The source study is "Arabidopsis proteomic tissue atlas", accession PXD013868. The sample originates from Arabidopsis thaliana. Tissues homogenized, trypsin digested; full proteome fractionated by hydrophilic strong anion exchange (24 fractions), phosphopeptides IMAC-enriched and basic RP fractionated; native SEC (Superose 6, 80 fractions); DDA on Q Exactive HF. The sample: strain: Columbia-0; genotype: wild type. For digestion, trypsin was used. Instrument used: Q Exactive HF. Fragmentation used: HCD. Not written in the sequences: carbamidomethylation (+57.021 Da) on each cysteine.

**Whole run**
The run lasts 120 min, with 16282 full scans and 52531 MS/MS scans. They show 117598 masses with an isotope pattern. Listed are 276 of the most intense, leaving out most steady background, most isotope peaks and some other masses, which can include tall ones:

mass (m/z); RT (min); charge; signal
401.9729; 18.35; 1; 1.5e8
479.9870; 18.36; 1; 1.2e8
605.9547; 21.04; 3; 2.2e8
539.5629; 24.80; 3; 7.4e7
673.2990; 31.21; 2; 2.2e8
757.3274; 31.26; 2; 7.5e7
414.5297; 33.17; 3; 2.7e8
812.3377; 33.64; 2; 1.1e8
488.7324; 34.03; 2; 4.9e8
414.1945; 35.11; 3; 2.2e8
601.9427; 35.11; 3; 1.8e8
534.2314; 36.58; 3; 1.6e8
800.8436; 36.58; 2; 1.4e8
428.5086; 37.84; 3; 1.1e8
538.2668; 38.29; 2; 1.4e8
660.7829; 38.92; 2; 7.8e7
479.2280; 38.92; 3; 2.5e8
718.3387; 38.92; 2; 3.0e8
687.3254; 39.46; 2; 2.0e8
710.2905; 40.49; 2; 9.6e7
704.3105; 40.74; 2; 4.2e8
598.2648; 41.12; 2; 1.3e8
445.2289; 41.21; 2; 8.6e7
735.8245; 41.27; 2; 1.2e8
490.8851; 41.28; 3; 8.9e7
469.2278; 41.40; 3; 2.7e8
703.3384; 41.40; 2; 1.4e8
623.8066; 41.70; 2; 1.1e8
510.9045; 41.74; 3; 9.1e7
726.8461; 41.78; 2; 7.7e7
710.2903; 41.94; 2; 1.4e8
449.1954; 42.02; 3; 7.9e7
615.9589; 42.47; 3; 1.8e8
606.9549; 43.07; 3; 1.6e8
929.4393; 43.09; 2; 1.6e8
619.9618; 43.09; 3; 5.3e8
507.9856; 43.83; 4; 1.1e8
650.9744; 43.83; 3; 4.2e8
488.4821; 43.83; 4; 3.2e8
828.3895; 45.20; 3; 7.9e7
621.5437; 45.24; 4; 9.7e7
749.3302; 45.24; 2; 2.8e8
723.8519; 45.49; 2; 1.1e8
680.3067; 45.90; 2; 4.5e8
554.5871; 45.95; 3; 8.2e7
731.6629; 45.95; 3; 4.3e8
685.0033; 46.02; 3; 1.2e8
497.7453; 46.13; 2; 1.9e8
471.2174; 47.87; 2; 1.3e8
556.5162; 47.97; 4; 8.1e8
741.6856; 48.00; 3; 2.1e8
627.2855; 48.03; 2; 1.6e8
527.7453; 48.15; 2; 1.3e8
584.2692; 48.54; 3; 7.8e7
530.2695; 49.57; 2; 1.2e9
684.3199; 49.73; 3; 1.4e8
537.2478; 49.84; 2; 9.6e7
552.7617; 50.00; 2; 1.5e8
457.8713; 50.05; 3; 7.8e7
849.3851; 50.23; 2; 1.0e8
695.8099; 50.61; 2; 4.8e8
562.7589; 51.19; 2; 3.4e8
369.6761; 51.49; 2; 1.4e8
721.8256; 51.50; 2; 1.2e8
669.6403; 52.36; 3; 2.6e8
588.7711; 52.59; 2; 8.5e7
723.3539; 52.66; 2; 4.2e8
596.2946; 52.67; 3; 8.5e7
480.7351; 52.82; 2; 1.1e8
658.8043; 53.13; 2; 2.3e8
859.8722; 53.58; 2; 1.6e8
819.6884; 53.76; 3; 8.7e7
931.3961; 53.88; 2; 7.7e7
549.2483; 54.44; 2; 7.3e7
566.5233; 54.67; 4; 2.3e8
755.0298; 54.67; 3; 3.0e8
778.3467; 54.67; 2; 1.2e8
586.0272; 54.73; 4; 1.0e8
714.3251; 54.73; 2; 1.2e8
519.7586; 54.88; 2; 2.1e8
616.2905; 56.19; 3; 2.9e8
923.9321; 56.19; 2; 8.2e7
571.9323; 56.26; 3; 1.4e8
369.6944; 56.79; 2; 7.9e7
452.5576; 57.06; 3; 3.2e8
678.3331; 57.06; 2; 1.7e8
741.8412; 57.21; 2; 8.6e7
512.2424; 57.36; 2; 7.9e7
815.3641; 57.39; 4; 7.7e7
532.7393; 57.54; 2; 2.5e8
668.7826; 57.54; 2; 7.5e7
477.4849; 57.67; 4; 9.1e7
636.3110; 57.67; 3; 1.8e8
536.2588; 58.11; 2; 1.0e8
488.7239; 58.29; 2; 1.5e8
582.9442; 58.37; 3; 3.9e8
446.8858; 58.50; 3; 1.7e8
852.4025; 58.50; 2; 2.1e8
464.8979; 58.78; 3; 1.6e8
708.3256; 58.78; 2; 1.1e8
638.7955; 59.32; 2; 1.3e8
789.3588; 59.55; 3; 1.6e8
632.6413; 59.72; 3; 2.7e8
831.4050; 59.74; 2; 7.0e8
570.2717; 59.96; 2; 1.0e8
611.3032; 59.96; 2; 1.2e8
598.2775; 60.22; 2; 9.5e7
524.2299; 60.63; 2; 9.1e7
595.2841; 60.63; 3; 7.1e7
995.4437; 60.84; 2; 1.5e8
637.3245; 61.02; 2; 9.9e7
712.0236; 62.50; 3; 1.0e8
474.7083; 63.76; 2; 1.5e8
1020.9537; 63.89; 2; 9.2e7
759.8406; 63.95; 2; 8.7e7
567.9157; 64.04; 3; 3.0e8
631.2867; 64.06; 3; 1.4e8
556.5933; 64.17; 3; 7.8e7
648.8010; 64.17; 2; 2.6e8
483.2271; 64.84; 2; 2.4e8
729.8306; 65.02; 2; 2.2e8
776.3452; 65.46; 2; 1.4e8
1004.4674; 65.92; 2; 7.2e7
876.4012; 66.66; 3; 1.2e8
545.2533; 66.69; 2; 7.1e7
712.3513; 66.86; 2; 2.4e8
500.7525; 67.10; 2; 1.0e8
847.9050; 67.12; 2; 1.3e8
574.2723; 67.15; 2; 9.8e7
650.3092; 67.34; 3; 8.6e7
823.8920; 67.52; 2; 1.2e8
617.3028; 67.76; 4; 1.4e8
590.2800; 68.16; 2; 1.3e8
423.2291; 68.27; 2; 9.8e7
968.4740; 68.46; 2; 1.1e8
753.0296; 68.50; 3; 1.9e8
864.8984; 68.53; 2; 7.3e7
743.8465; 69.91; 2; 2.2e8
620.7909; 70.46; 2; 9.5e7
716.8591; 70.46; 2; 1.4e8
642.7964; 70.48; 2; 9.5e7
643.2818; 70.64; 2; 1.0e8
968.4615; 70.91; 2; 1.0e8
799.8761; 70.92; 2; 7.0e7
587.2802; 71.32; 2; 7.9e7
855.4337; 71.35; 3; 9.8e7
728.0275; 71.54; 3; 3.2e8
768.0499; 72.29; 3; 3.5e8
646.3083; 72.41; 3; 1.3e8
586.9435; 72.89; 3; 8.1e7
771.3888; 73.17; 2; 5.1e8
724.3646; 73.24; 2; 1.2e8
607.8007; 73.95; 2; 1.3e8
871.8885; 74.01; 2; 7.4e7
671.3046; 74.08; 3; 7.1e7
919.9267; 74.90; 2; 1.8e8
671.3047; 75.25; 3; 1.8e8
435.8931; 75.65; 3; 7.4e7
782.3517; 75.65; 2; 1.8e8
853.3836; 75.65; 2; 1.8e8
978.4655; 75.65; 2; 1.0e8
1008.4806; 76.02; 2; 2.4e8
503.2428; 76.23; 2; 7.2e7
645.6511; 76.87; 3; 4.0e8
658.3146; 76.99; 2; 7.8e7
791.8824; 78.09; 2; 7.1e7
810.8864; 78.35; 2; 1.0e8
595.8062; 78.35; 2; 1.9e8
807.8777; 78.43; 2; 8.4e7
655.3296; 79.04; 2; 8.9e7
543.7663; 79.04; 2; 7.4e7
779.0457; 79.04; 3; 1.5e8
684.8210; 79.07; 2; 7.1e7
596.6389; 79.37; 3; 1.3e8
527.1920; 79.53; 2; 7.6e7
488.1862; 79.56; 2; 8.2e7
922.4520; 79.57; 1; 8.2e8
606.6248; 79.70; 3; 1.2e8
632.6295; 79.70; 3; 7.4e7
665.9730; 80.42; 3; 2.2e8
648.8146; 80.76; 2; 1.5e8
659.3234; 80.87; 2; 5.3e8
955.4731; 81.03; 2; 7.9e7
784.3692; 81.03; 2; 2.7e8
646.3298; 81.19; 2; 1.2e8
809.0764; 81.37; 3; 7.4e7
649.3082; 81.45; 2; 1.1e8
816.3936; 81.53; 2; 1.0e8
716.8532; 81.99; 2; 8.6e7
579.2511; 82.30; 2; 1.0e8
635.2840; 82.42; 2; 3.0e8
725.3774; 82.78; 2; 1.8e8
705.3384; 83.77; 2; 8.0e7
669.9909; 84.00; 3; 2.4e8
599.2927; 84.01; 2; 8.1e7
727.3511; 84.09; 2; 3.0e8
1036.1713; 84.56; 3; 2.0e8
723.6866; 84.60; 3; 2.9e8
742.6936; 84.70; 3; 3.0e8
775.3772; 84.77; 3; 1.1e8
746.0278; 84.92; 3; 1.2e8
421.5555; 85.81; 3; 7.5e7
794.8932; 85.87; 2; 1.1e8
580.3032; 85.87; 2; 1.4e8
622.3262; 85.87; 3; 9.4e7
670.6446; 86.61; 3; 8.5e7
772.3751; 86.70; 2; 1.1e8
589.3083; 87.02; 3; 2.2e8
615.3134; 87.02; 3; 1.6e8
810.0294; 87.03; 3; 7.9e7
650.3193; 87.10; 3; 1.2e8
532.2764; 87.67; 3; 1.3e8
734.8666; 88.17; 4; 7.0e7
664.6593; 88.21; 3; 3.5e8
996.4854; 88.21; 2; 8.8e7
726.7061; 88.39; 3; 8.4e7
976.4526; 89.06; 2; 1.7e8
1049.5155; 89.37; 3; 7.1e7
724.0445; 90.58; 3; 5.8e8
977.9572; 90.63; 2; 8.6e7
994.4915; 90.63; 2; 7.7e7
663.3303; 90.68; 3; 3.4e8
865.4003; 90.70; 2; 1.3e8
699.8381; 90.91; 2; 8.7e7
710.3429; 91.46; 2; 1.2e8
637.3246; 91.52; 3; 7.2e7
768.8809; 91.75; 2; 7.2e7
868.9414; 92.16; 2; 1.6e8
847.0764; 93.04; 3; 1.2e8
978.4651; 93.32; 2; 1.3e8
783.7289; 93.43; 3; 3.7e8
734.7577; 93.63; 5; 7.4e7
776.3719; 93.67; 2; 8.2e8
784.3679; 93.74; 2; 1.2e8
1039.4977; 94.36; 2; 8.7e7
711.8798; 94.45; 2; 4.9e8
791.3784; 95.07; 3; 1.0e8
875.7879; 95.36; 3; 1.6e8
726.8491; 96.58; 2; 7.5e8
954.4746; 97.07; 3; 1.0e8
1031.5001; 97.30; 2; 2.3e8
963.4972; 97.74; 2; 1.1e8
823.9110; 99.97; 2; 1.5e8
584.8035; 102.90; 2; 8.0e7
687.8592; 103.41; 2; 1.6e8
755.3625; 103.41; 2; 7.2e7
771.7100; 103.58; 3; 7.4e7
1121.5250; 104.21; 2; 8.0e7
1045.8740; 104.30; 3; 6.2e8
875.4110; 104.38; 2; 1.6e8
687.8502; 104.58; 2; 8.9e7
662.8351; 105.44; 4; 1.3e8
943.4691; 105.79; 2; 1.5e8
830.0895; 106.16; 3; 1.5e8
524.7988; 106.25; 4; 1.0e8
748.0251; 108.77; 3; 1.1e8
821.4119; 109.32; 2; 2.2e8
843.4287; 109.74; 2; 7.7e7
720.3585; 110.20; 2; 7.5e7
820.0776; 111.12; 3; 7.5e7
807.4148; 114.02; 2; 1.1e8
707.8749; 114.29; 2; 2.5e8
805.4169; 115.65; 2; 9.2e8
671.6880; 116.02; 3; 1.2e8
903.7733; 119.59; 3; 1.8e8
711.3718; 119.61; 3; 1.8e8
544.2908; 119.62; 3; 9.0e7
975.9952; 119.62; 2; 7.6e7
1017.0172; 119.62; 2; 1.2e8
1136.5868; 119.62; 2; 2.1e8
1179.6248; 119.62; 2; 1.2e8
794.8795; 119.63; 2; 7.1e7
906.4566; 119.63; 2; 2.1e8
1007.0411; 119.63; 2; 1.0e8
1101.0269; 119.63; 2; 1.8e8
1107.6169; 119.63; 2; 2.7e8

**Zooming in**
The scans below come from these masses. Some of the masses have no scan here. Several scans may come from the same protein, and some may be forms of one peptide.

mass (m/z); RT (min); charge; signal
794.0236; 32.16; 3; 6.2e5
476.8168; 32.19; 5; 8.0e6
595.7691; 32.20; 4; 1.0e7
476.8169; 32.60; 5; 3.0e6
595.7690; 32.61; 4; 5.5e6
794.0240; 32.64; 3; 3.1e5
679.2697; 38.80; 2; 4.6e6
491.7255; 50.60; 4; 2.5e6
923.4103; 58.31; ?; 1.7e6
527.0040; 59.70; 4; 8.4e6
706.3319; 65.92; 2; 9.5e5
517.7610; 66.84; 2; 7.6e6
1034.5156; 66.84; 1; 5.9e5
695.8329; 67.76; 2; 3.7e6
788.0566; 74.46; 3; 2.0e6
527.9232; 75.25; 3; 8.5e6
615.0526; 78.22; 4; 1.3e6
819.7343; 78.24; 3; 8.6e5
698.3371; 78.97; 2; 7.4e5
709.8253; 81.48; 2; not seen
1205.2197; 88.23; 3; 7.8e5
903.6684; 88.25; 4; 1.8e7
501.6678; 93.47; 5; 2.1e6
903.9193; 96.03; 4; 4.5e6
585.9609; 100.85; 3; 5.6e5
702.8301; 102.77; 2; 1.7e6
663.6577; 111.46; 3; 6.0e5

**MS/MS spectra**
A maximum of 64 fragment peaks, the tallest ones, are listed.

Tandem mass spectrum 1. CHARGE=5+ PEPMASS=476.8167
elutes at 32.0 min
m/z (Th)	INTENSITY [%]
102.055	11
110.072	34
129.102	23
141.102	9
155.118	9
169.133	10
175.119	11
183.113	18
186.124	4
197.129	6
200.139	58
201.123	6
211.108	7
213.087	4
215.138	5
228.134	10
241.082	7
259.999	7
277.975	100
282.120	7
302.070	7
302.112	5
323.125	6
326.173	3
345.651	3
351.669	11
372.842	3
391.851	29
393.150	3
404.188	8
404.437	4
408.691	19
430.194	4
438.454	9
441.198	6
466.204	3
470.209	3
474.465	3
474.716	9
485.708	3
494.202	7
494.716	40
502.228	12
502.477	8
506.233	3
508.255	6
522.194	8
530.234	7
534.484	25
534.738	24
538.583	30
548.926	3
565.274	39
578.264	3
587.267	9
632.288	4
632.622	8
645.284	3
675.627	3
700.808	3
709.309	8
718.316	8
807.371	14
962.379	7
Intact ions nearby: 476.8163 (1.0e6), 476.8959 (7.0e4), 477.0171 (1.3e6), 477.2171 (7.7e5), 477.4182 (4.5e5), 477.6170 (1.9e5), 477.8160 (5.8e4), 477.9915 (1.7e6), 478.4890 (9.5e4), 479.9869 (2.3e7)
Fragment assignments:
y1: 175.119
y4: 508.255
y5: 565.274
y6 2+: 351.669
y8 2+: 408.691
y9 2+: 466.204
y10 2+: 494.716
y11 3+: 372.842
y12 3+: 391.851
y13 3+: 430.194
y14 2+: 709.309
y15 3+: 506.233
y16 2+: 807.371
y16 3+: 538.583
y19 3+: 632.288
y21 3+: 718.316
b2: 228.134
y10-H2O 2+: 485.708
y12-H2O 2+: 578.264
b2-NH3: 211.108
a2: 200.139
int(PV-CO): 169.133
int(GK): 186.124
int(PV): 197.129
int(GSH): 282.120
int(PVE): 326.173
int(PVEN[Deamidated]): 441.198
imm(E): 102.055
imm(H): 110.072
y19 3+ 13C: 632.622
Interpretation: NLEEGSHPVEN[Deamidated]GKGDGGHGGFER, probability 95%

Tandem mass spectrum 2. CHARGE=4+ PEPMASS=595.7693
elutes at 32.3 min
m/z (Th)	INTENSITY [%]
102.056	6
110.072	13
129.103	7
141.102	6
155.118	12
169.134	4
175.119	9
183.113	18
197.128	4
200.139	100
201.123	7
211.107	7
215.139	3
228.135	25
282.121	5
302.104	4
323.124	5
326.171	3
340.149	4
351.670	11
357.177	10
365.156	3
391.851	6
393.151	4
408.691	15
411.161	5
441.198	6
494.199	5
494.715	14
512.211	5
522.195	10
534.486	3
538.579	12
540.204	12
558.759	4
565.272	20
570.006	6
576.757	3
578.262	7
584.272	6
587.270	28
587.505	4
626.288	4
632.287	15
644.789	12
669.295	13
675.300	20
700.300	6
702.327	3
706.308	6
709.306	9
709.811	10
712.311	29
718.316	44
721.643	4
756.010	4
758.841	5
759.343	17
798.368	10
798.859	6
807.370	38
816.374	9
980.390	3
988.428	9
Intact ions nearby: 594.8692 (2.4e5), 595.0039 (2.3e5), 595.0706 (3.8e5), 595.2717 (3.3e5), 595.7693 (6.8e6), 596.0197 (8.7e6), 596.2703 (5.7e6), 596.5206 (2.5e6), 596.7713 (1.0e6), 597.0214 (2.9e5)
The same neutral mass as scan 1, in a different charge state and at about the same time. Shared peaks include scan 1's y8 2+, y10 2+, y12 3+, y14 2+, y16 2+, y16 3+, y19 3+ and y21 3+.
Fragment assignments:
y1: 175.119
y5: 565.272
y6: 702.327
y6 2+: 351.670
y8: 816.374
y8 2+: 408.691
y10: 988.428
y10 2+: 494.715
y11 2+: 558.759
y12 2+: 587.270
y12 3+: 391.851
y13 2+: 644.789
y14 2+: 709.306
y15 2+: 758.841
y16 2+: 807.370
y16 3+: 538.579
y17 3+: 584.272
y19 3+: 632.287
y20 3+: 675.300
y21 3+: 718.316
y22 3+: 756.010
b2: 228.135
b3: 357.177
y8-H2O: 798.368
y12-H2O 2+: 578.262
y14-H2O 2+: 700.300
y16-NH3 2+: 798.859
b2-NH3: 211.107
b3-NH3: 340.149
a2: 200.139
int(PV-CO): 169.134
int(PV): 197.128
int(GSH): 282.121
int(PVE): 326.171
int(EGSH): 411.161
int(PVEN[Deamidated]): 441.198
imm(E): 102.056
imm(H): 110.072
y14 2+ 13C: 709.811
Interpretation: NLEEGSHPVEN[Deamidated]GKGDGGHGGFER, probability 99%

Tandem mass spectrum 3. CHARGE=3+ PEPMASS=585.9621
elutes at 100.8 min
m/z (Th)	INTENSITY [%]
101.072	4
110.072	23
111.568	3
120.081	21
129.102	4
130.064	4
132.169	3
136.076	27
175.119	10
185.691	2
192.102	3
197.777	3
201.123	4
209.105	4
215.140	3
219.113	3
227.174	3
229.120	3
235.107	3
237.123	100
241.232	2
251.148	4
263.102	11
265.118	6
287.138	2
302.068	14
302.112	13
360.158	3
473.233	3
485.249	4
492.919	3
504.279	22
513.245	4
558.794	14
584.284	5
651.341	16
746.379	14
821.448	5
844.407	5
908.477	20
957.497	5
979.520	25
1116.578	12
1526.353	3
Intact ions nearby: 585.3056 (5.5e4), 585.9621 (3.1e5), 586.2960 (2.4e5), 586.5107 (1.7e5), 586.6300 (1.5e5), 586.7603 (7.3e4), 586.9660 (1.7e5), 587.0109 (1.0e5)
Fragment assignments:
y1: 175.119
y4: 504.279
y5: 651.341
y7: 821.448
y8: 908.477
y9: 979.520
y10: 1116.578
y10 2+: 558.794
y13 2+: 746.379
b2: 265.118
y2-NH3: 287.138
a2: 237.123
int(SI): 201.123
int(HA): 209.105
int(FS): 235.107
int(LH): 251.148
int(DF): 263.102
int(DFLH): 513.245
imm(H): 110.072
imm(F): 120.081
imm(Y): 136.076
Interpretation: TYDFLHASGLFSIER, probability 99%

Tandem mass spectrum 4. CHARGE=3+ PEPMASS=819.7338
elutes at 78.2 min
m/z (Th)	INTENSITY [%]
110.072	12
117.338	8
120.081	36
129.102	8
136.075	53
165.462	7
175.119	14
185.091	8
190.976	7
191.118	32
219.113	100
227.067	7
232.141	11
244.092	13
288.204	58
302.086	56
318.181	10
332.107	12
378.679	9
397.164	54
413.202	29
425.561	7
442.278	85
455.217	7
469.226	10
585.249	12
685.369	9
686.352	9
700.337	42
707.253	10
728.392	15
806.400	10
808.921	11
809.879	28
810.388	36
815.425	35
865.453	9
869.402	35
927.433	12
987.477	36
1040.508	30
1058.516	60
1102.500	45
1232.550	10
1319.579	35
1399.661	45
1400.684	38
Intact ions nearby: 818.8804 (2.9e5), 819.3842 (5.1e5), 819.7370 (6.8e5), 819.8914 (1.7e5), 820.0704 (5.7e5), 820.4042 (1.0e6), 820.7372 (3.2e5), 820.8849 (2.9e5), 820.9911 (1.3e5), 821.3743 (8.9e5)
Fragment assignments:
y1: 175.119
y2: 288.204
y6: 728.392
y7: 815.425
y9: 987.477
y10: 1102.500
y13: 1399.661
y13 2+: 700.337
b10: 1058.516
b9-H2O: 927.433
b10-H2O: 1040.508
int(GGE): 244.092
int(PSLD): 413.202
int(PSLDGD): 585.249
imm(H): 110.072
imm(Y): 136.075
Interpretation: HKGGEVYSSLPSLDGDSPDLDIR, probability 90%

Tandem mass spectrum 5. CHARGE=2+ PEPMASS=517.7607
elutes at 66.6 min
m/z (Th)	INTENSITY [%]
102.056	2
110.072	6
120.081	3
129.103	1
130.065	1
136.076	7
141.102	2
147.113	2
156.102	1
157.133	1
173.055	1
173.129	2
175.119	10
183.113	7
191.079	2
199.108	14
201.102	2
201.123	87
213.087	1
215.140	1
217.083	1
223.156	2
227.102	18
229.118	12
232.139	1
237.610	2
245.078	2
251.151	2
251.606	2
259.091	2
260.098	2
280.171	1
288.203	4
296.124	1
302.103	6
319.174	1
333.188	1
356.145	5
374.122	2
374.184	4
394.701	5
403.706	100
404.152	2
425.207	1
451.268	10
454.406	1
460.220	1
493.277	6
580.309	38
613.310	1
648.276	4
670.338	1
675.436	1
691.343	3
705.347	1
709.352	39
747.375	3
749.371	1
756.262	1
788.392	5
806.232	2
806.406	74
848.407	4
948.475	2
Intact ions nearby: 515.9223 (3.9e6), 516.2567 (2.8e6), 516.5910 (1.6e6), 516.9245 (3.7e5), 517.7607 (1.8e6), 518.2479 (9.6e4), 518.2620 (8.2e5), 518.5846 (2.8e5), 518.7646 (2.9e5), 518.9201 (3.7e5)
Fragment assignments:
y1: 175.119
y2: 288.203
y3: 451.268
y4: 580.309
y5: 709.352
y6: 806.406
y6 2+: 403.706
b2: 229.118
y5-H2O: 691.343
y6-H2O: 788.392
y6-H2O 2+: 394.701
a2: 201.123
int(PE-CO): 199.108
int(PE): 227.102
int(EE): 259.091
int(PEE): 356.145
imm(E): 102.056
imm(Y): 136.076
Interpretation: DLPEEYLR, probability 99%

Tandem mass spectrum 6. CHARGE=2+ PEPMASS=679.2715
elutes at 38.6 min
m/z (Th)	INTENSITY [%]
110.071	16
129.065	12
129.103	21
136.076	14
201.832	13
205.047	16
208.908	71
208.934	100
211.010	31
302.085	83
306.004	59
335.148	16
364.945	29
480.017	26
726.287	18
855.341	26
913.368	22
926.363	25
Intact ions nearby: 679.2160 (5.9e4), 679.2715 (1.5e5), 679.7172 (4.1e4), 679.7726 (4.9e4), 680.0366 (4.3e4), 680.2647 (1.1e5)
Fragment assignments:
y2: 335.148
y5: 726.287
y6: 855.341
y7: 926.363
Interpretation: SSEQAEDEFCR, probability 90%

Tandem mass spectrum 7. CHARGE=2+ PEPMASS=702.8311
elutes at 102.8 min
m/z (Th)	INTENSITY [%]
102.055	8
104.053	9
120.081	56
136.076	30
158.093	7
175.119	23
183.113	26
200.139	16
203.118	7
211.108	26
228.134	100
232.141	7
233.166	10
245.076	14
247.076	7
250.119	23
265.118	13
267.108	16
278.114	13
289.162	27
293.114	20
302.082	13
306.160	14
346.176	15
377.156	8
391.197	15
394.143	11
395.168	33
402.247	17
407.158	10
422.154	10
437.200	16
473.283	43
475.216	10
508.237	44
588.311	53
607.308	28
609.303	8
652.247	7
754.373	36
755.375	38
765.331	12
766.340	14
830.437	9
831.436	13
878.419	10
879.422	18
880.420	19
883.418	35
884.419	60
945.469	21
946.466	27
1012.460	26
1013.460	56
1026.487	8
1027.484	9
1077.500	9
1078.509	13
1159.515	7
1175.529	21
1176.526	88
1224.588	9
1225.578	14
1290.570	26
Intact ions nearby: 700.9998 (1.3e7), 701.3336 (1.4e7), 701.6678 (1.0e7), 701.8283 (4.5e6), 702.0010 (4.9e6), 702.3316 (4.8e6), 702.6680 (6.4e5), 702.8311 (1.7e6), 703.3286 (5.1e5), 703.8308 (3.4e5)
Fragment assignments:
y1: 175.119
y2: 306.160
y3: 437.200
y4: 508.237
y5: 607.308
y6: 754.373
y7: 883.418
y8: 1012.460
y9: 1175.529
b2: 228.134
b3: 391.197
y1-NH3: 158.093
b2-NH3: 211.108
a2: 200.139
int(NYE): 407.158
int(YEE): 422.154
imm(E): 102.055
imm(M): 104.053
imm(F): 120.081
imm(Y): 136.076
y6 13C: 755.375
y7 13C: 884.419
y8 13C: 1013.460
y9 13C: 1176.526
Interpretation: INYEEFVAMMR selected as M+2, probability 99%

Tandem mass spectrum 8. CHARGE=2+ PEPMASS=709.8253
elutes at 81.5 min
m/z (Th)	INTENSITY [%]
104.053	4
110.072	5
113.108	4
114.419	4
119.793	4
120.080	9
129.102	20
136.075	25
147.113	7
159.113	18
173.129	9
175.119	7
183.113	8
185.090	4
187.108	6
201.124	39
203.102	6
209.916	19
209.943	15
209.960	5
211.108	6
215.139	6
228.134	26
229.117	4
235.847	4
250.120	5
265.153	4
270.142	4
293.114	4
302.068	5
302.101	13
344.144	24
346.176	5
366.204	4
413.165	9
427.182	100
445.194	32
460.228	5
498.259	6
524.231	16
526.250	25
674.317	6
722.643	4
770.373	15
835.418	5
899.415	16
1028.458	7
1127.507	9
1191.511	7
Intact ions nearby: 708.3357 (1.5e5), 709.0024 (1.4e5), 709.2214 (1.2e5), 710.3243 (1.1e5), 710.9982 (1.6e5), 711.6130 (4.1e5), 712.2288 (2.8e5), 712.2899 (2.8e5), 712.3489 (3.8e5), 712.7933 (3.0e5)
Fragment assignments:
y1: 175.119
y4: 524.231
y6: 770.373
y7: 899.415
y8: 1028.458
y9: 1191.511
b2: 228.134
y7-CH4SO: 835.418
b2-NH3: 211.108
imm(M): 104.053
imm(F): 120.080
imm(Y): 136.075
Interpretation: INYEEFVAMM[Oxidation]R, probability 50%; or INYEEFVAM[Oxidation]MR, probability 50%
These differ only in where the modification sits.

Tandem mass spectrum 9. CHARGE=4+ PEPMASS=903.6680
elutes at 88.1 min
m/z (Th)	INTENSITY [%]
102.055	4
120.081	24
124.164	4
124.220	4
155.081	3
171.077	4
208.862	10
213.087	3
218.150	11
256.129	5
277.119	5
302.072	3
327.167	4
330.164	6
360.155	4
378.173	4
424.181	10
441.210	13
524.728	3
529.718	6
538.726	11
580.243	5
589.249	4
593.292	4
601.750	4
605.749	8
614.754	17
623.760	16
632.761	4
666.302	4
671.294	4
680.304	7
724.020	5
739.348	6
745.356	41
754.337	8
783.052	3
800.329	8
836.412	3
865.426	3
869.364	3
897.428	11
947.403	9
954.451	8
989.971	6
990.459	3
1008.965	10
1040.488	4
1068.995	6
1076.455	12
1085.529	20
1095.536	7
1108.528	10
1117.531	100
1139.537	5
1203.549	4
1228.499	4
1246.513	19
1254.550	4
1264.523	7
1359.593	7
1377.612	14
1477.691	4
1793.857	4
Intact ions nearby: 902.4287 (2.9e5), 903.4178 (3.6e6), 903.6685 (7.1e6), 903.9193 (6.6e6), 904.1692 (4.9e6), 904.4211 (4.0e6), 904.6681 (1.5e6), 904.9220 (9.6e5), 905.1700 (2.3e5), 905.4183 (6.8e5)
Fragment assignments:
y2: 218.150
y5: 593.292
y7: 836.412
y10: 1139.537
y11: 1254.550
y16: 1793.857
y16 2+: 897.428
y17 2+: 954.451
y18 2+: 989.971
y19 2+: 1040.488
y20 2+: 1068.995
y21 2+: 1117.531
y21 3+: 745.356
y22 3+: 783.052
b9: 800.329
b10: 947.403
b11: 1076.455
b11 2+: 538.726
b12 2+: 589.249
b13: 1264.523
b13 2+: 632.761
b14: 1377.612
y16-CH4SO 2+: 865.426
y21-CH4SO 2+: 1085.529
y21-H2O 2+: 1108.528
b11-H2O 2+: 529.718
b12-H2O 2+: 580.243
b13-H2O: 1246.513
b13-H2O 2+: 623.760
b14-H2O: 1359.593
b14-H2O 2+: 680.304
int(PG): 155.081
int(PGT): 256.129
int(FE): 277.119
int(PGTA): 327.167
int(TDL): 330.164
int(PGTAN): 441.210
imm(E): 102.055
imm(F): 120.081
Interpretation: GTFGGHDGAFETSLPGTANPTDLLDSTDKDM[Oxidation]LDAK selected as M+1, probability 90%

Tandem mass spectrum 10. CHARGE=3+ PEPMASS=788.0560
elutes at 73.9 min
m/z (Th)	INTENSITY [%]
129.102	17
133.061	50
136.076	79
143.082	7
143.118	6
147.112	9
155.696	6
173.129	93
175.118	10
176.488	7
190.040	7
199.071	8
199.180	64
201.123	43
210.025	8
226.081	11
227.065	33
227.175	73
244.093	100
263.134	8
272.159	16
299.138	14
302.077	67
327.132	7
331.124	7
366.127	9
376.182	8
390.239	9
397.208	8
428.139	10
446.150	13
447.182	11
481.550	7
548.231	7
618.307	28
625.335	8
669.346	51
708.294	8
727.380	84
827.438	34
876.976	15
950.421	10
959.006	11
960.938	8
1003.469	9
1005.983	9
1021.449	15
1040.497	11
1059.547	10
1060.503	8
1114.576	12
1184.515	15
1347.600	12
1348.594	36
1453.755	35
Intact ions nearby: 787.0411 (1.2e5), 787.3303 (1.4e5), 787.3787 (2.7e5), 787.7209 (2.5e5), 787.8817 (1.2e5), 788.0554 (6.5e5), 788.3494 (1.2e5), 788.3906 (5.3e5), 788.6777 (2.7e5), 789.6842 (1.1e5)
Fragment assignments: no assignments
Interpretation: unassigned
Seems to contain ions of: DQSDYVSIPIEGPYKPPHYR (3+, m/z 787.72): y1 175.118, b2 244.093, b3 331.124, b4 446.150, y5 669.346, y9 1114.576, y12 1453.755

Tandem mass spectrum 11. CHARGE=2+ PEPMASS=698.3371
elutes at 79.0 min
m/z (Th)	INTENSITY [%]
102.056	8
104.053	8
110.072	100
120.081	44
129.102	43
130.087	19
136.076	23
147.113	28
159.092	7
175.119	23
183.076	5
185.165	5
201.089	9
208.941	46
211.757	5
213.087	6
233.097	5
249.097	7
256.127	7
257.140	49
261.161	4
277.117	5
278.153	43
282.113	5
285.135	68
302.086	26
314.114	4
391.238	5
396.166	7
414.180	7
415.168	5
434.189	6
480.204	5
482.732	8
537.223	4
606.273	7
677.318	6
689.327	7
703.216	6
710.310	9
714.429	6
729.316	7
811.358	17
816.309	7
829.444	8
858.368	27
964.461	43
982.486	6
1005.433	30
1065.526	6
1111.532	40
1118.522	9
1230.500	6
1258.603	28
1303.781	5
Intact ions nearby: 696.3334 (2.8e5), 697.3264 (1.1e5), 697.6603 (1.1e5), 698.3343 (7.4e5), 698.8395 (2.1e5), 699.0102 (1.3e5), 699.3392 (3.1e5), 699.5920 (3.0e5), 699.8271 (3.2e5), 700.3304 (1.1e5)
Fragment assignments:
y1: 147.113
y2: 278.153
y3: 391.238
y8: 982.486
y9: 1111.532
y10: 1258.603
b2: 285.135
b3: 414.180
b6: 729.316
b7: 858.368
b8: 1005.433
b9: 1118.522
y1-H2O: 129.102
y1-NH3: 130.087
b3-H2O: 396.166
a2: 257.140
prec-H2O 2+: 689.327
int(FL): 261.161
int(FE): 277.117
imm(E): 102.056
imm(M): 104.053
imm(H): 110.072
imm(F): 120.081
Interpretation: HFEESVEFLMK, probability 99%

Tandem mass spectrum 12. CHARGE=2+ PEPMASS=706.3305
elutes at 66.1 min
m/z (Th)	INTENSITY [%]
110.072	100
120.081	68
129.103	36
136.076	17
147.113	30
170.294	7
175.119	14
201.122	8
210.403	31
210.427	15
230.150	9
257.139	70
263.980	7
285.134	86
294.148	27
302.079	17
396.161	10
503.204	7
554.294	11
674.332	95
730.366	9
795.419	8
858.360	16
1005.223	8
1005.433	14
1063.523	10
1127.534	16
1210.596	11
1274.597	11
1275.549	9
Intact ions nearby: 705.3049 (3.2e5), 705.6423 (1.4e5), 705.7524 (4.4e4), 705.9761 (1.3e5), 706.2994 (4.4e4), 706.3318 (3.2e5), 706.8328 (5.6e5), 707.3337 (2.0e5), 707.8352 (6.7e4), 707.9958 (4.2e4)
Relative to scan 11, the neutral mass is about 15.99 Da heavier. Shared peaks include scan 11's b2, b7, b8 and y1. Shifted by that mass: scan 11's y2 to 294.148, y9 to 1127.534, y10 to 1274.597.
Fragment assignments:
y1: 147.113
y2: 294.148
y4: 554.294
y9: 1127.534
y10: 1274.597
b2: 285.134
b7: 858.360
b8: 1005.433
y1-H2O: 129.103
y2-CH4SO: 230.150
y9-CH4SO: 1063.523
y10-CH4SO: 1210.596
b3-H2O: 396.161
a2: 257.139
prec-CH4SO 2+: 674.332
imm(H): 110.072
imm(F): 120.081
Interpretation: HFEESVEFLM[Oxidation]K, probability 99%

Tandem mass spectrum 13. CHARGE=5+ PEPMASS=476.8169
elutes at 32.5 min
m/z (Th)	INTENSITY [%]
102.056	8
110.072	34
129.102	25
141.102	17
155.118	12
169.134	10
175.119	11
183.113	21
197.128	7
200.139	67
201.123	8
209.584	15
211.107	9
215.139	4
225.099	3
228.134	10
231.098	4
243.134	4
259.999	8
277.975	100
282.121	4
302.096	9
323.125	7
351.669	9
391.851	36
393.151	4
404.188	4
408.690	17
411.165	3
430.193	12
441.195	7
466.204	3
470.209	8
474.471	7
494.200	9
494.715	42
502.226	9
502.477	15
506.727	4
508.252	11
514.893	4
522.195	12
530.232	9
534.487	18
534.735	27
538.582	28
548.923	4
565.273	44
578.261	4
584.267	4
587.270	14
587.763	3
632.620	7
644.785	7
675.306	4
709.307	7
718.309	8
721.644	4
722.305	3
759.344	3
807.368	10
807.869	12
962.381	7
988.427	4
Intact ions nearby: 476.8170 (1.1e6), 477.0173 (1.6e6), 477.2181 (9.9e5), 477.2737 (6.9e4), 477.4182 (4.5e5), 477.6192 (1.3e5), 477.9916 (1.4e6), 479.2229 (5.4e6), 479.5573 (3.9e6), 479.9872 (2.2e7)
Same neutral mass as scan 2, at another charge and at about the same time. Recurring here: that scan's y12 3+, y13 2+, y14 2+, y16 2+, y16 3+, y17 3+, y20 3+ and y21 3+.
Fragment assignments:
y1: 175.119
y4: 508.252
y5: 565.273
y6 2+: 351.669
y8 2+: 408.690
y9 2+: 466.204
y10: 988.427
y10 2+: 494.715
y12 2+: 587.270
y12 3+: 391.851
y13 2+: 644.785
y13 3+: 430.193
y14 2+: 709.307
y16 2+: 807.368
y16 3+: 538.582
y17 3+: 584.267
y20 3+: 675.306
y21 3+: 718.309
b2: 228.134
b2-NH3: 211.107
a2: 200.139
int(PV-CO): 169.134
int(PV): 197.128
int(LE-CO): 215.139
int(SH): 225.099
int(LE): 243.134
int(GSH): 282.121
int(EN[Deamidated]G): 302.096
int(EGSH): 411.165
int(PVEN[Deamidated]): 441.195
imm(E): 102.056
imm(H): 110.072
y16 2+ 13C: 807.869
Interpretation: NLEEGSHPVEN[Deamidated]GKGDGGHGGFER, probability 98%

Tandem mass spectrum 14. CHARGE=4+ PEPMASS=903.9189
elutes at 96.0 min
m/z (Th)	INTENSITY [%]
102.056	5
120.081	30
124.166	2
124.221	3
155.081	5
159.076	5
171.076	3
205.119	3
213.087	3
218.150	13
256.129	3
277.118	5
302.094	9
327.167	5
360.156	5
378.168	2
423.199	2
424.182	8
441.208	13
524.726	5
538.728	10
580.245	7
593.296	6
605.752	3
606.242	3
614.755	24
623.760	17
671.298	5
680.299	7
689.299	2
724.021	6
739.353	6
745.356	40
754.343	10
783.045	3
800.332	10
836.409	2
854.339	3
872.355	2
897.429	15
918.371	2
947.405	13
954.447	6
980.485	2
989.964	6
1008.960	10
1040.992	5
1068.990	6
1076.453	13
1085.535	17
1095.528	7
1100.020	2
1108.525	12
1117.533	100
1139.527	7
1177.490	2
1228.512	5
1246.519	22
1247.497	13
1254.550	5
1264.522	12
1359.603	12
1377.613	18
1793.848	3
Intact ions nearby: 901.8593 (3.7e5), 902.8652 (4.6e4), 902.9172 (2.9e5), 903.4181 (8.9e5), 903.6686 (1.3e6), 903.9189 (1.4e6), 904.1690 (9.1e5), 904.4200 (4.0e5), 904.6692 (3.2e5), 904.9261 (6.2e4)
Fragment assignments:
y2: 218.150
y5: 593.296
y7: 836.409
y10: 1139.527
y11: 1254.550
y16: 1793.848
y16 2+: 897.429
y17 2+: 954.447
y18 2+: 989.964
y20 2+: 1068.990
y21 2+: 1117.533
y21 3+: 745.356
y22 3+: 783.045
b2: 159.076
b9: 800.332
b10: 947.405
b11: 1076.453
b11 2+: 538.728
b12: 1177.490
b13: 1264.522
b14: 1377.613
b14 2+: 689.299
y21-CH4SO 2+: 1085.535
y21-H2O 2+: 1108.525
b12-H2O 2+: 580.245
b13-H2O: 1246.519
b13-H2O 2+: 623.760
b14-H2O: 1359.603
b14-H2O 2+: 680.299
int(PG): 155.081
int(PGT): 256.129
int(FE): 277.118
int(PGTA): 327.167
int(FET-H2O): 360.156
int(FET): 378.168
int(PGTAN): 441.208
imm(E): 102.056
imm(F): 120.081
Interpretation: GTFGGHDGAFETSLPGTANPTDLLDSTDKDM[Oxidation]LDAK selected as M+2, probability 99%

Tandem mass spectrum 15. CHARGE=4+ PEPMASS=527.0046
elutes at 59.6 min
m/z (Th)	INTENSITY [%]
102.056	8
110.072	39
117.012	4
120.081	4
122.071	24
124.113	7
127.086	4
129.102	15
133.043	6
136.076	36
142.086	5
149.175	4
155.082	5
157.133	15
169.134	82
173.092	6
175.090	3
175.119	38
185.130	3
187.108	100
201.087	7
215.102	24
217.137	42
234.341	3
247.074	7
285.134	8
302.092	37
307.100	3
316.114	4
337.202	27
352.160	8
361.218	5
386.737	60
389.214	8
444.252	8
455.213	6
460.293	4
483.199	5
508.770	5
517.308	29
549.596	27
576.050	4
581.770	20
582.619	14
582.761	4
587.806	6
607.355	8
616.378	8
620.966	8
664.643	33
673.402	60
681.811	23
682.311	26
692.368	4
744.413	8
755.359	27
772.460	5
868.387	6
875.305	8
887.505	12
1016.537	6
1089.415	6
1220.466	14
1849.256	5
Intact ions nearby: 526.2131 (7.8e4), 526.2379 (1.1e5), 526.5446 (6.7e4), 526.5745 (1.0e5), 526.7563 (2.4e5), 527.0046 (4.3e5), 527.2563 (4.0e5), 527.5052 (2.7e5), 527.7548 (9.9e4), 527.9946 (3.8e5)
Fragment assignments:
y1: 175.119
y3: 389.214
y4: 517.308
y5: 616.378
y6: 673.402
y6 2+: 337.202
y7: 772.460
y7 2+: 386.737
y8 2+: 444.252
y9: 1016.537
y9 2+: 508.770
y11 2+: 587.806
y14 2+: 755.359
y15 3+: 549.596
y16 3+: 582.619
y17 3+: 620.966
y18 3+: 664.643
a2: 217.137
int(AE-CO): 173.092
int(DV-CO): 187.108
int(AE): 201.087
int(DV): 215.102
int(MD): 247.074
int(AED): 316.114
int(DVH): 352.160
int(MDVH): 483.199
imm(E): 102.056
imm(H): 110.072
imm(Y): 136.076
Interpretation: LMDVHGDYSAEDVGVKVDR, probability 99%

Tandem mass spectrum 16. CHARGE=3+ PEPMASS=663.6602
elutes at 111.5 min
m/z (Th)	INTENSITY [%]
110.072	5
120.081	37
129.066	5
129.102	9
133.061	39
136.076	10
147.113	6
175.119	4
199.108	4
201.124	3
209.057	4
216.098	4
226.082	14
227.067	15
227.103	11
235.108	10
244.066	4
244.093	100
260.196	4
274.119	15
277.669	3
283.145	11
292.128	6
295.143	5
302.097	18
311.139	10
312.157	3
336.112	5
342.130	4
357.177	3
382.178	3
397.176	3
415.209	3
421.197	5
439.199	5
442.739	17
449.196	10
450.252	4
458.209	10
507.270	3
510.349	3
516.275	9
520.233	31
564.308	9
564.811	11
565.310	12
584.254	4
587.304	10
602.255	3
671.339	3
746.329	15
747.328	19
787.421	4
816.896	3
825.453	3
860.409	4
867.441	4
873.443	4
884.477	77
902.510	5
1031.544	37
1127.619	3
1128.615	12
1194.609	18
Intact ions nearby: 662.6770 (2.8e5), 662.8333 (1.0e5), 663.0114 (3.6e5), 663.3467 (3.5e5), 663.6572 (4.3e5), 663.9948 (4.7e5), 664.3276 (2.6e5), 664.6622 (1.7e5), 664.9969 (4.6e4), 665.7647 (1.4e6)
Fragment assignments:
y1: 175.119
y4: 587.304
y6: 787.421
y7: 884.477
y7 2+: 442.739
y8: 1031.544
y8 2+: 516.275
y9: 1194.609
y10 2+: 671.339
y13 2+: 816.896
y14 2+: 873.443
b2: 244.093
b3: 357.177
y7-NH3: 867.441
y8-H2O 2+: 507.270
b2-H2O: 226.082
b2-NH3: 227.067
b4-NH3: 397.176
a2: 216.098
int(SL): 201.124
int(SF): 235.108
int(GSF-H2O): 274.119
int(FY-CO): 283.145
int(GSF): 292.128
int(FF): 295.143
int(FY): 311.139
int(SFF): 382.178
int(GSFF): 439.199
int(FFY): 458.209
imm(H): 110.072
imm(F): 120.081
imm(Y): 136.076
Interpretation: DQIGSFFYFPSLHFQR, probability 99%

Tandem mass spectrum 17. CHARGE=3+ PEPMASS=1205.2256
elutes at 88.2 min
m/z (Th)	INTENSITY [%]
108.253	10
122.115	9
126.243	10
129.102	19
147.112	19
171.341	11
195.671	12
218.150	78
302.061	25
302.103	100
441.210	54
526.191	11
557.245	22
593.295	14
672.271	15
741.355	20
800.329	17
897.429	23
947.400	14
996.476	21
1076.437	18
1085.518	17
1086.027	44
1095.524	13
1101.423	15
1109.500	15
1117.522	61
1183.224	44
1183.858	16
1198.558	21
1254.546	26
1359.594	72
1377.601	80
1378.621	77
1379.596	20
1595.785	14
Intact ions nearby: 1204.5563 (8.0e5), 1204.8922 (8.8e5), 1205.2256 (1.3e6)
Fragment assignments:
y1: 147.112
y2: 218.150
y5: 593.295
y11: 1254.546
y16 2+: 897.429
y21 2+: 1117.522
b6: 557.245
b7: 672.271
b9: 800.329
b10: 947.400
b11: 1076.437
b14: 1377.601
y1-H2O: 129.102
y21-CH4SO 2+: 1085.518
b14-H2O: 1359.594
b28-NH3 2+: 1379.596
int(PGTAN): 441.210
y21-CH4SO 2+ 13C: 1086.027
Interpretation: GTFGGHDGAFETSLPGTANPTDLLDSTDKDM[Oxidation]LDAK selected as M+3, probability 90%

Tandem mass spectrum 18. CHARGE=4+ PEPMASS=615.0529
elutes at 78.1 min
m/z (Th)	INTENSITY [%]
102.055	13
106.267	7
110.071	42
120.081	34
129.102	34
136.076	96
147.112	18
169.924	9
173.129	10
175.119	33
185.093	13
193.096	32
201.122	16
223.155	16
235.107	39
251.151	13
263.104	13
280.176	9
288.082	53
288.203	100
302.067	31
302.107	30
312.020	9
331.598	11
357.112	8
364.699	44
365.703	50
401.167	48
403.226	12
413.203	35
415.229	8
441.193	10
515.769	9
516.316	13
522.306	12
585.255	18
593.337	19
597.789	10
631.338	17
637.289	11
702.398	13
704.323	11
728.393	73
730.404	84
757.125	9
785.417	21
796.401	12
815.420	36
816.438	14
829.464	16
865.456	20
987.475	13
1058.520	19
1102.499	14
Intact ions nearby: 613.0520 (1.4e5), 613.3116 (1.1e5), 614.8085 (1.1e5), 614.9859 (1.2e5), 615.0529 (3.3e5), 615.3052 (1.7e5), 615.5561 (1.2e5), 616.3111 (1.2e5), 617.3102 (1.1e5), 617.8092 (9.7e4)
Same neutral mass as scan 4, in a different charge state and at about the same time. The peaks in common include that scan's b10, y1, y2, y6, y7, y9 and y10.
Fragment assignments:
y1: 175.119
y2: 288.203
y3: 403.226
y4: 516.316
y5: 631.338
y6: 728.393
y6 2+: 364.699
y7: 815.420
y9: 987.475
y10: 1102.499
b10: 1058.520
int(DGD): 288.082
int(LDGD): 401.167
int(PSLD): 413.203
int(PSLDGD): 585.255
imm(E): 102.055
imm(H): 110.071
imm(Y): 136.076
Interpretation: HKGGEVYSSLPSLDGDSPDLDIR, probability 90%

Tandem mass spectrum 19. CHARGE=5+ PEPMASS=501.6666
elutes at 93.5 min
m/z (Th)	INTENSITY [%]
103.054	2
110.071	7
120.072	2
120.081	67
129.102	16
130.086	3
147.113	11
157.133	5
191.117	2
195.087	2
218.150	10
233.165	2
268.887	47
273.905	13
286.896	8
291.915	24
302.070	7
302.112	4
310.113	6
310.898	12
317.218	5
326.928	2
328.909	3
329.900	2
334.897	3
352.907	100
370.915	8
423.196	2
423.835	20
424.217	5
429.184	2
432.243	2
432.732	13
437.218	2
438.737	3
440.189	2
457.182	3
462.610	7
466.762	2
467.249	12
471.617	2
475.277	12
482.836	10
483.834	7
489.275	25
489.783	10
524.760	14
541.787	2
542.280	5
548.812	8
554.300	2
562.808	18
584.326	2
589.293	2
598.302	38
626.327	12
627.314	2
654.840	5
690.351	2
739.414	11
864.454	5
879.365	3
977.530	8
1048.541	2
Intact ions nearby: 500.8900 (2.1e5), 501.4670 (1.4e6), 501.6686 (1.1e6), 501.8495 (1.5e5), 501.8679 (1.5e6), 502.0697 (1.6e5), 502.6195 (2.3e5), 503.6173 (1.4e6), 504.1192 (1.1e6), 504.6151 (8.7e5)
Fragment assignments:
y1: 147.113
y2: 218.150
y3: 317.218
y4: 432.243
y6: 626.327
y7: 739.414
y8 2+: 438.737
y9 2+: 467.249
y10 2+: 524.760
y11 2+: 598.302
y12 2+: 654.840
y13 2+: 690.351
b8: 864.454
b8 2+: 432.732
b9: 977.530
b9 2+: 489.275
b10 2+: 562.808
y1-H2O: 129.102
y1-NH3: 130.086
y11-H2O 2+: 589.293
b8-NH3 2+: 424.217
b10-NH3 2+: 554.300
int(GH): 195.087
int(DGH): 310.113
int(DGHL): 423.196
int(FDGH): 457.182
imm(H): 110.071
imm(F): 120.081
Interpretation: KLEGHELGLFAIFDGHLGHDVAK selected as M+1, probability 99%

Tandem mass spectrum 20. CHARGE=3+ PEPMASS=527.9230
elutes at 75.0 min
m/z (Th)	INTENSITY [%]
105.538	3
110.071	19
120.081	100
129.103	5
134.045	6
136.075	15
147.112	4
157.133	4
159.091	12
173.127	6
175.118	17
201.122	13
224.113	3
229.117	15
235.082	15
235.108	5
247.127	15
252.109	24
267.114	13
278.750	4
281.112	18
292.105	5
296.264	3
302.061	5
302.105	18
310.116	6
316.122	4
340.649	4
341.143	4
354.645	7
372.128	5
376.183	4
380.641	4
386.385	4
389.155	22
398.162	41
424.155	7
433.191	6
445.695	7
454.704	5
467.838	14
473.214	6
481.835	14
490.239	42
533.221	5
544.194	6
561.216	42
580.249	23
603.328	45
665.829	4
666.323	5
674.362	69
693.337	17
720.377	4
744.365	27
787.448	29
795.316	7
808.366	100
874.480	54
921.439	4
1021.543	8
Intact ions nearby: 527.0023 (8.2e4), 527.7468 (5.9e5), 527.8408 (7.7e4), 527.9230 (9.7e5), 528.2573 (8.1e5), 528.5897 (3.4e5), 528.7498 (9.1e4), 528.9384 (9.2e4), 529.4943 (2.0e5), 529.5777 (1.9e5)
Fragment assignments:
y1: 175.118
y3: 490.239
y4: 603.328
y5: 674.362
y6: 787.448
y7: 874.480
y8: 1021.543
y11 2+: 665.829
b2: 252.109
b4: 424.155
b5: 561.216
b5 2+: 281.112
b6 2+: 354.645
b7: 795.316
b7 2+: 398.162
b8 2+: 454.704
y3-NH3: 473.214
b2-NH3: 235.082
b3-NH3: 292.105
b5-NH3: 544.194
b7-H2O 2+: 389.155
b8-H2O 2+: 445.695
a2: 224.113
a5: 533.221
int(SL-CO): 173.127
int(SL): 201.122
int(FS): 235.108
int(HGD): 310.116
imm(H): 110.071
imm(F): 120.081
imm(W): 159.091
Interpretation: NHGDHFSLALWER, probability 99%

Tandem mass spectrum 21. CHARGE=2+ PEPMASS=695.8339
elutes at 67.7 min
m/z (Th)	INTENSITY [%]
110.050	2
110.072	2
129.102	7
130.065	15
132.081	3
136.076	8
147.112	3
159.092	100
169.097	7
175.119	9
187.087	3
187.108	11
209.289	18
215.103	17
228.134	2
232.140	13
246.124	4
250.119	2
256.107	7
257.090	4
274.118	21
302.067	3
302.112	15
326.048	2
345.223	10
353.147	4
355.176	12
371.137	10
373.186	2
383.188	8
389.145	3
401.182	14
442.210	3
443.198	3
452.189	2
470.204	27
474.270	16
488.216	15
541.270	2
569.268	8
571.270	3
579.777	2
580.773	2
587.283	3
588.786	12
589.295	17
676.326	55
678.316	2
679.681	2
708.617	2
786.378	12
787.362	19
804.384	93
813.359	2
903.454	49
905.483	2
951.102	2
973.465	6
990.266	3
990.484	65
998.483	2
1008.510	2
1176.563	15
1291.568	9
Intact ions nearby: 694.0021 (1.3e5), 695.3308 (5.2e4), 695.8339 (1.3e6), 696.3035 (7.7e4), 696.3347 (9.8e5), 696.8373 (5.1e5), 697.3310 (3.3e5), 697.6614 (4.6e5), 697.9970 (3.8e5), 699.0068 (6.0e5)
Fragment assignments:
y1: 175.119
y2: 232.140
y3: 345.223
y4: 474.270
y5: 589.295
y6: 676.326
y7: 804.384
y8: 903.454
y9: 990.484
y10: 1176.563
y10 2+: 588.786
b2: 215.103
b3: 401.182
b4: 488.216
b5: 587.283
y7-H2O: 786.378
y7-NH3: 787.362
y9-NH3: 973.465
y10-H2O 2+: 579.777
b4-H2O: 470.204
b5-H2O: 569.268
a2: 187.108
a3: 373.186
int(VQ): 228.134
int(WS-CO): 246.124
int(WS-H2O): 256.107
int(WS): 274.118
int(DW): 302.112
int(DWS-H2O): 371.137
int(DWS): 389.145
imm(W): 159.092
Interpretation: VDWSVQSDELGR, probability 99%

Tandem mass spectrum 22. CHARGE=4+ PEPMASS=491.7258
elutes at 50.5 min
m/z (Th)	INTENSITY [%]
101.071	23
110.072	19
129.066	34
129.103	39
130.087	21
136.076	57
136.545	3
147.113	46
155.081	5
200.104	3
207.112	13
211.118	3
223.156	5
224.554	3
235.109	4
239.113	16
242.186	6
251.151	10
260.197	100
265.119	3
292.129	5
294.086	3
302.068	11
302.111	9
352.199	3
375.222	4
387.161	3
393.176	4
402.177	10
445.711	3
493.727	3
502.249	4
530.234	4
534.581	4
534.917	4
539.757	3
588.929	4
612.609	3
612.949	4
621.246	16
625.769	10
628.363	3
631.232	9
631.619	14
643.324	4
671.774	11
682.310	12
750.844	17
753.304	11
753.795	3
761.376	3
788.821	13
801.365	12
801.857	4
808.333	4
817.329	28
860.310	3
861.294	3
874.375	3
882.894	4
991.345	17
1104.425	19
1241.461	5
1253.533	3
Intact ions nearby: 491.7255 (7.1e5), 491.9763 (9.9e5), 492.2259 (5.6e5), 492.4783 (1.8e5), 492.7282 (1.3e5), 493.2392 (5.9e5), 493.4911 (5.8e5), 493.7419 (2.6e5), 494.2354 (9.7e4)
Fragment assignments:
y1: 147.113
y2: 260.197
y3: 375.222
y6: 761.376
y7 2+: 445.711
y10 2+: 625.769
y11 2+: 682.310
y12 2+: 750.844
y13 2+: 801.365
y13 3+: 534.581
y14 2+: 882.894
y14 3+: 588.929
y15 3+: 612.609
y16 3+: 631.619
b2: 129.066
b3: 200.104
y1-H2O: 129.103
y1-NH3: 130.087
y2-H2O: 242.186
y14-NH3 2+: 874.375
a2: 101.071
int(AY-CO): 207.112
int(TH-CO): 211.118
int(HL-CO): 223.156
int(AY): 235.109
int(TH): 239.113
int(HL): 251.151
int(YT): 265.119
int(GAY): 292.129
int(THL): 352.199
int(DRD): 387.161
int(GAYT): 393.176
int(YTH): 402.177
imm(H): 110.072
imm(Y): 136.076
y13 3+ 13C: 534.917
Interpretation: AGAYTHLMNDEDRDDLK, probability 99%

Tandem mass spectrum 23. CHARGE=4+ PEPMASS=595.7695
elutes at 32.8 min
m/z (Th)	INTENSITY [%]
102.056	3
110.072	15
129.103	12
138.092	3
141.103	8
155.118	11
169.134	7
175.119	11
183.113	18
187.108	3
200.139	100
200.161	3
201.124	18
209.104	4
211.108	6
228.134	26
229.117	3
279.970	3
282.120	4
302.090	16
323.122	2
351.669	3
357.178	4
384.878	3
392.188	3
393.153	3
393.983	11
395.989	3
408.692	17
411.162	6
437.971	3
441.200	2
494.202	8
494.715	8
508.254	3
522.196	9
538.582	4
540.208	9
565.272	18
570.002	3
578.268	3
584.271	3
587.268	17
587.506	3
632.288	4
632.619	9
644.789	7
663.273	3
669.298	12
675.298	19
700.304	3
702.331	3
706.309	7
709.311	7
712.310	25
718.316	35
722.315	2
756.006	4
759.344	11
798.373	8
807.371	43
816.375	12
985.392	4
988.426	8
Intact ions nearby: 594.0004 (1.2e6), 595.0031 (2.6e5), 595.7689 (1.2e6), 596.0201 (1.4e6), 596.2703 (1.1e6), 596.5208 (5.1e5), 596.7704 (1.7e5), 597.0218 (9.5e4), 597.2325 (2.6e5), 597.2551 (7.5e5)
The same neutral mass as scan 13, at another charge and at about the same time. Shared peaks include that scan's y12 2+, y13 2+, y14 2+, y16 2+, y16 3+, y17 3+, y20 3+ and y21 3+.
Fragment assignments:
y1: 175.119
y4: 508.254
y5: 565.272
y6: 702.331
y6 2+: 351.669
y7: 759.344
y8: 816.375
y8 2+: 408.692
y10: 988.426
y10 2+: 494.715
y12 2+: 587.268
y13 2+: 644.789
y14 2+: 709.311
y16 2+: 807.371
y16 3+: 538.582
y17 3+: 584.271
y19 3+: 632.288
y20 3+: 675.298
y21 3+: 718.316
y22 3+: 756.006
b2: 228.134
b3: 357.178
y8-H2O: 798.373
y12-H2O 2+: 578.268
y14-H2O 2+: 700.304
b2-NH3: 211.108
a2: 200.139
int(VE-CO): 201.124
int(VE): 229.117
int(GSH): 282.120
int(EGSH): 411.162
int(PVEN[Deamidated]): 441.200
imm(E): 102.056
imm(H): 110.072
y19 3+ 13C: 632.619
Interpretation: NLEEGSHPVEN[Deamidated]GKGDGGHGGFER, probability 98%

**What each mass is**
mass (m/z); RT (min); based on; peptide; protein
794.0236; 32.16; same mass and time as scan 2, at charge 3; NLEEGSHPVEN[Deamidated]GKGDGGHGGFER; BIG3
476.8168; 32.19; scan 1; NLEEGSHPVEN[Deamidated]GKGDGGHGGFER; BIG3
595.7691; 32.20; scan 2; NLEEGSHPVEN[Deamidated]GKGDGGHGGFER; BIG3
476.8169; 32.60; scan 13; NLEEGSHPVEN[Deamidated]GKGDGGHGGFER; BIG3
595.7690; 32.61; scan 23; NLEEGSHPVEN[Deamidated]GKGDGGHGGFER; BIG3
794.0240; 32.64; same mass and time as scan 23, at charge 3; NLEEGSHPVEN[Deamidated]GKGDGGHGGFER; BIG3
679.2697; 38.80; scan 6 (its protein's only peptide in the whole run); SSEQAEDEFCR; Protein kinase domain-containing protein (A0A5S9XDU5) (rests on one peptide)
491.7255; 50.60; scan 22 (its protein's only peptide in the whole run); AGAYTHLMNDEDRDDLK; MIOX2 (rests on one peptide)
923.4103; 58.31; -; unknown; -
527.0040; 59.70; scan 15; LMDVHGDYSAEDVGVKVDR; RPS3AA
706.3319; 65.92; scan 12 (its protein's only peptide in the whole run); HFEESVEFLM[Oxidation]K; NCA1 (rests on one peptide)
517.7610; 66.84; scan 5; DLPEEYLR; BIG3
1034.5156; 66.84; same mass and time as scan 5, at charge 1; DLPEEYLR; BIG3
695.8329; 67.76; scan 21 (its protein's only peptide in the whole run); VDWSVQSDELGR; At5g12850 (rests on one peptide)
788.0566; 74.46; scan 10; unknown; -
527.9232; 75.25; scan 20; NHGDHFSLALWER; BIG3
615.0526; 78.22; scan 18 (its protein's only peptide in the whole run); HKGGEVYSSLPSLDGDSPDLDIR; SWI3C (rests on one peptide)
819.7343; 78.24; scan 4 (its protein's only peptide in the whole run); HKGGEVYSSLPSLDGDSPDLDIR; SWI3C (rests on one peptide)
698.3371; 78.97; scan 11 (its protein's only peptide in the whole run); HFEESVEFLMK; NCA1 (rests on one peptide)
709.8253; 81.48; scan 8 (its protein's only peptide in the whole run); INYEEFVAMM[Oxidation]R (site uncertain); CPK29 (or a close relative) (rests on one peptide)
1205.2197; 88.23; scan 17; GTFGGHDGAFETSLPGTANPTDLLDSTDKDM[Oxidation]LDAK selected as M+3; BIG3
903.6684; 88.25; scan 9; GTFGGHDGAFETSLPGTANPTDLLDSTDKDM[Oxidation]LDAK selected as M+1; BIG3
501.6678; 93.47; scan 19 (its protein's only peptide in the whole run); KLEGHELGLFAIFDGHLGHDVAK selected as M+1; At4g28400 (rests on one peptide)
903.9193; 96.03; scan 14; GTFGGHDGAFETSLPGTANPTDLLDSTDKDM[Oxidation]LDAK selected as M+2; BIG3
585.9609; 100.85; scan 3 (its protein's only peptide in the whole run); TYDFLHASGLFSIER; At2g39750 (rests on one peptide)
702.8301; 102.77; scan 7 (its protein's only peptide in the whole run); INYEEFVAMMR selected as M+2; CPK29 (or a close relative) (rests on one peptide)
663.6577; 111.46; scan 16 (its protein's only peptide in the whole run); DQIGSFFYFPSLHFQR; SKU5 (rests on one peptide)

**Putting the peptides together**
- Scans 1, 2, 5, 9, 13, 14, 17, 20 and 23: 4 peptides of Brefeldin A-inhibited guanine nucleotide-exchange protein 3 (BIG3, Q9LPC5). These scans cover residues 265-299, 563-585, 772-779 and 1363-1375 of its 1750 residues.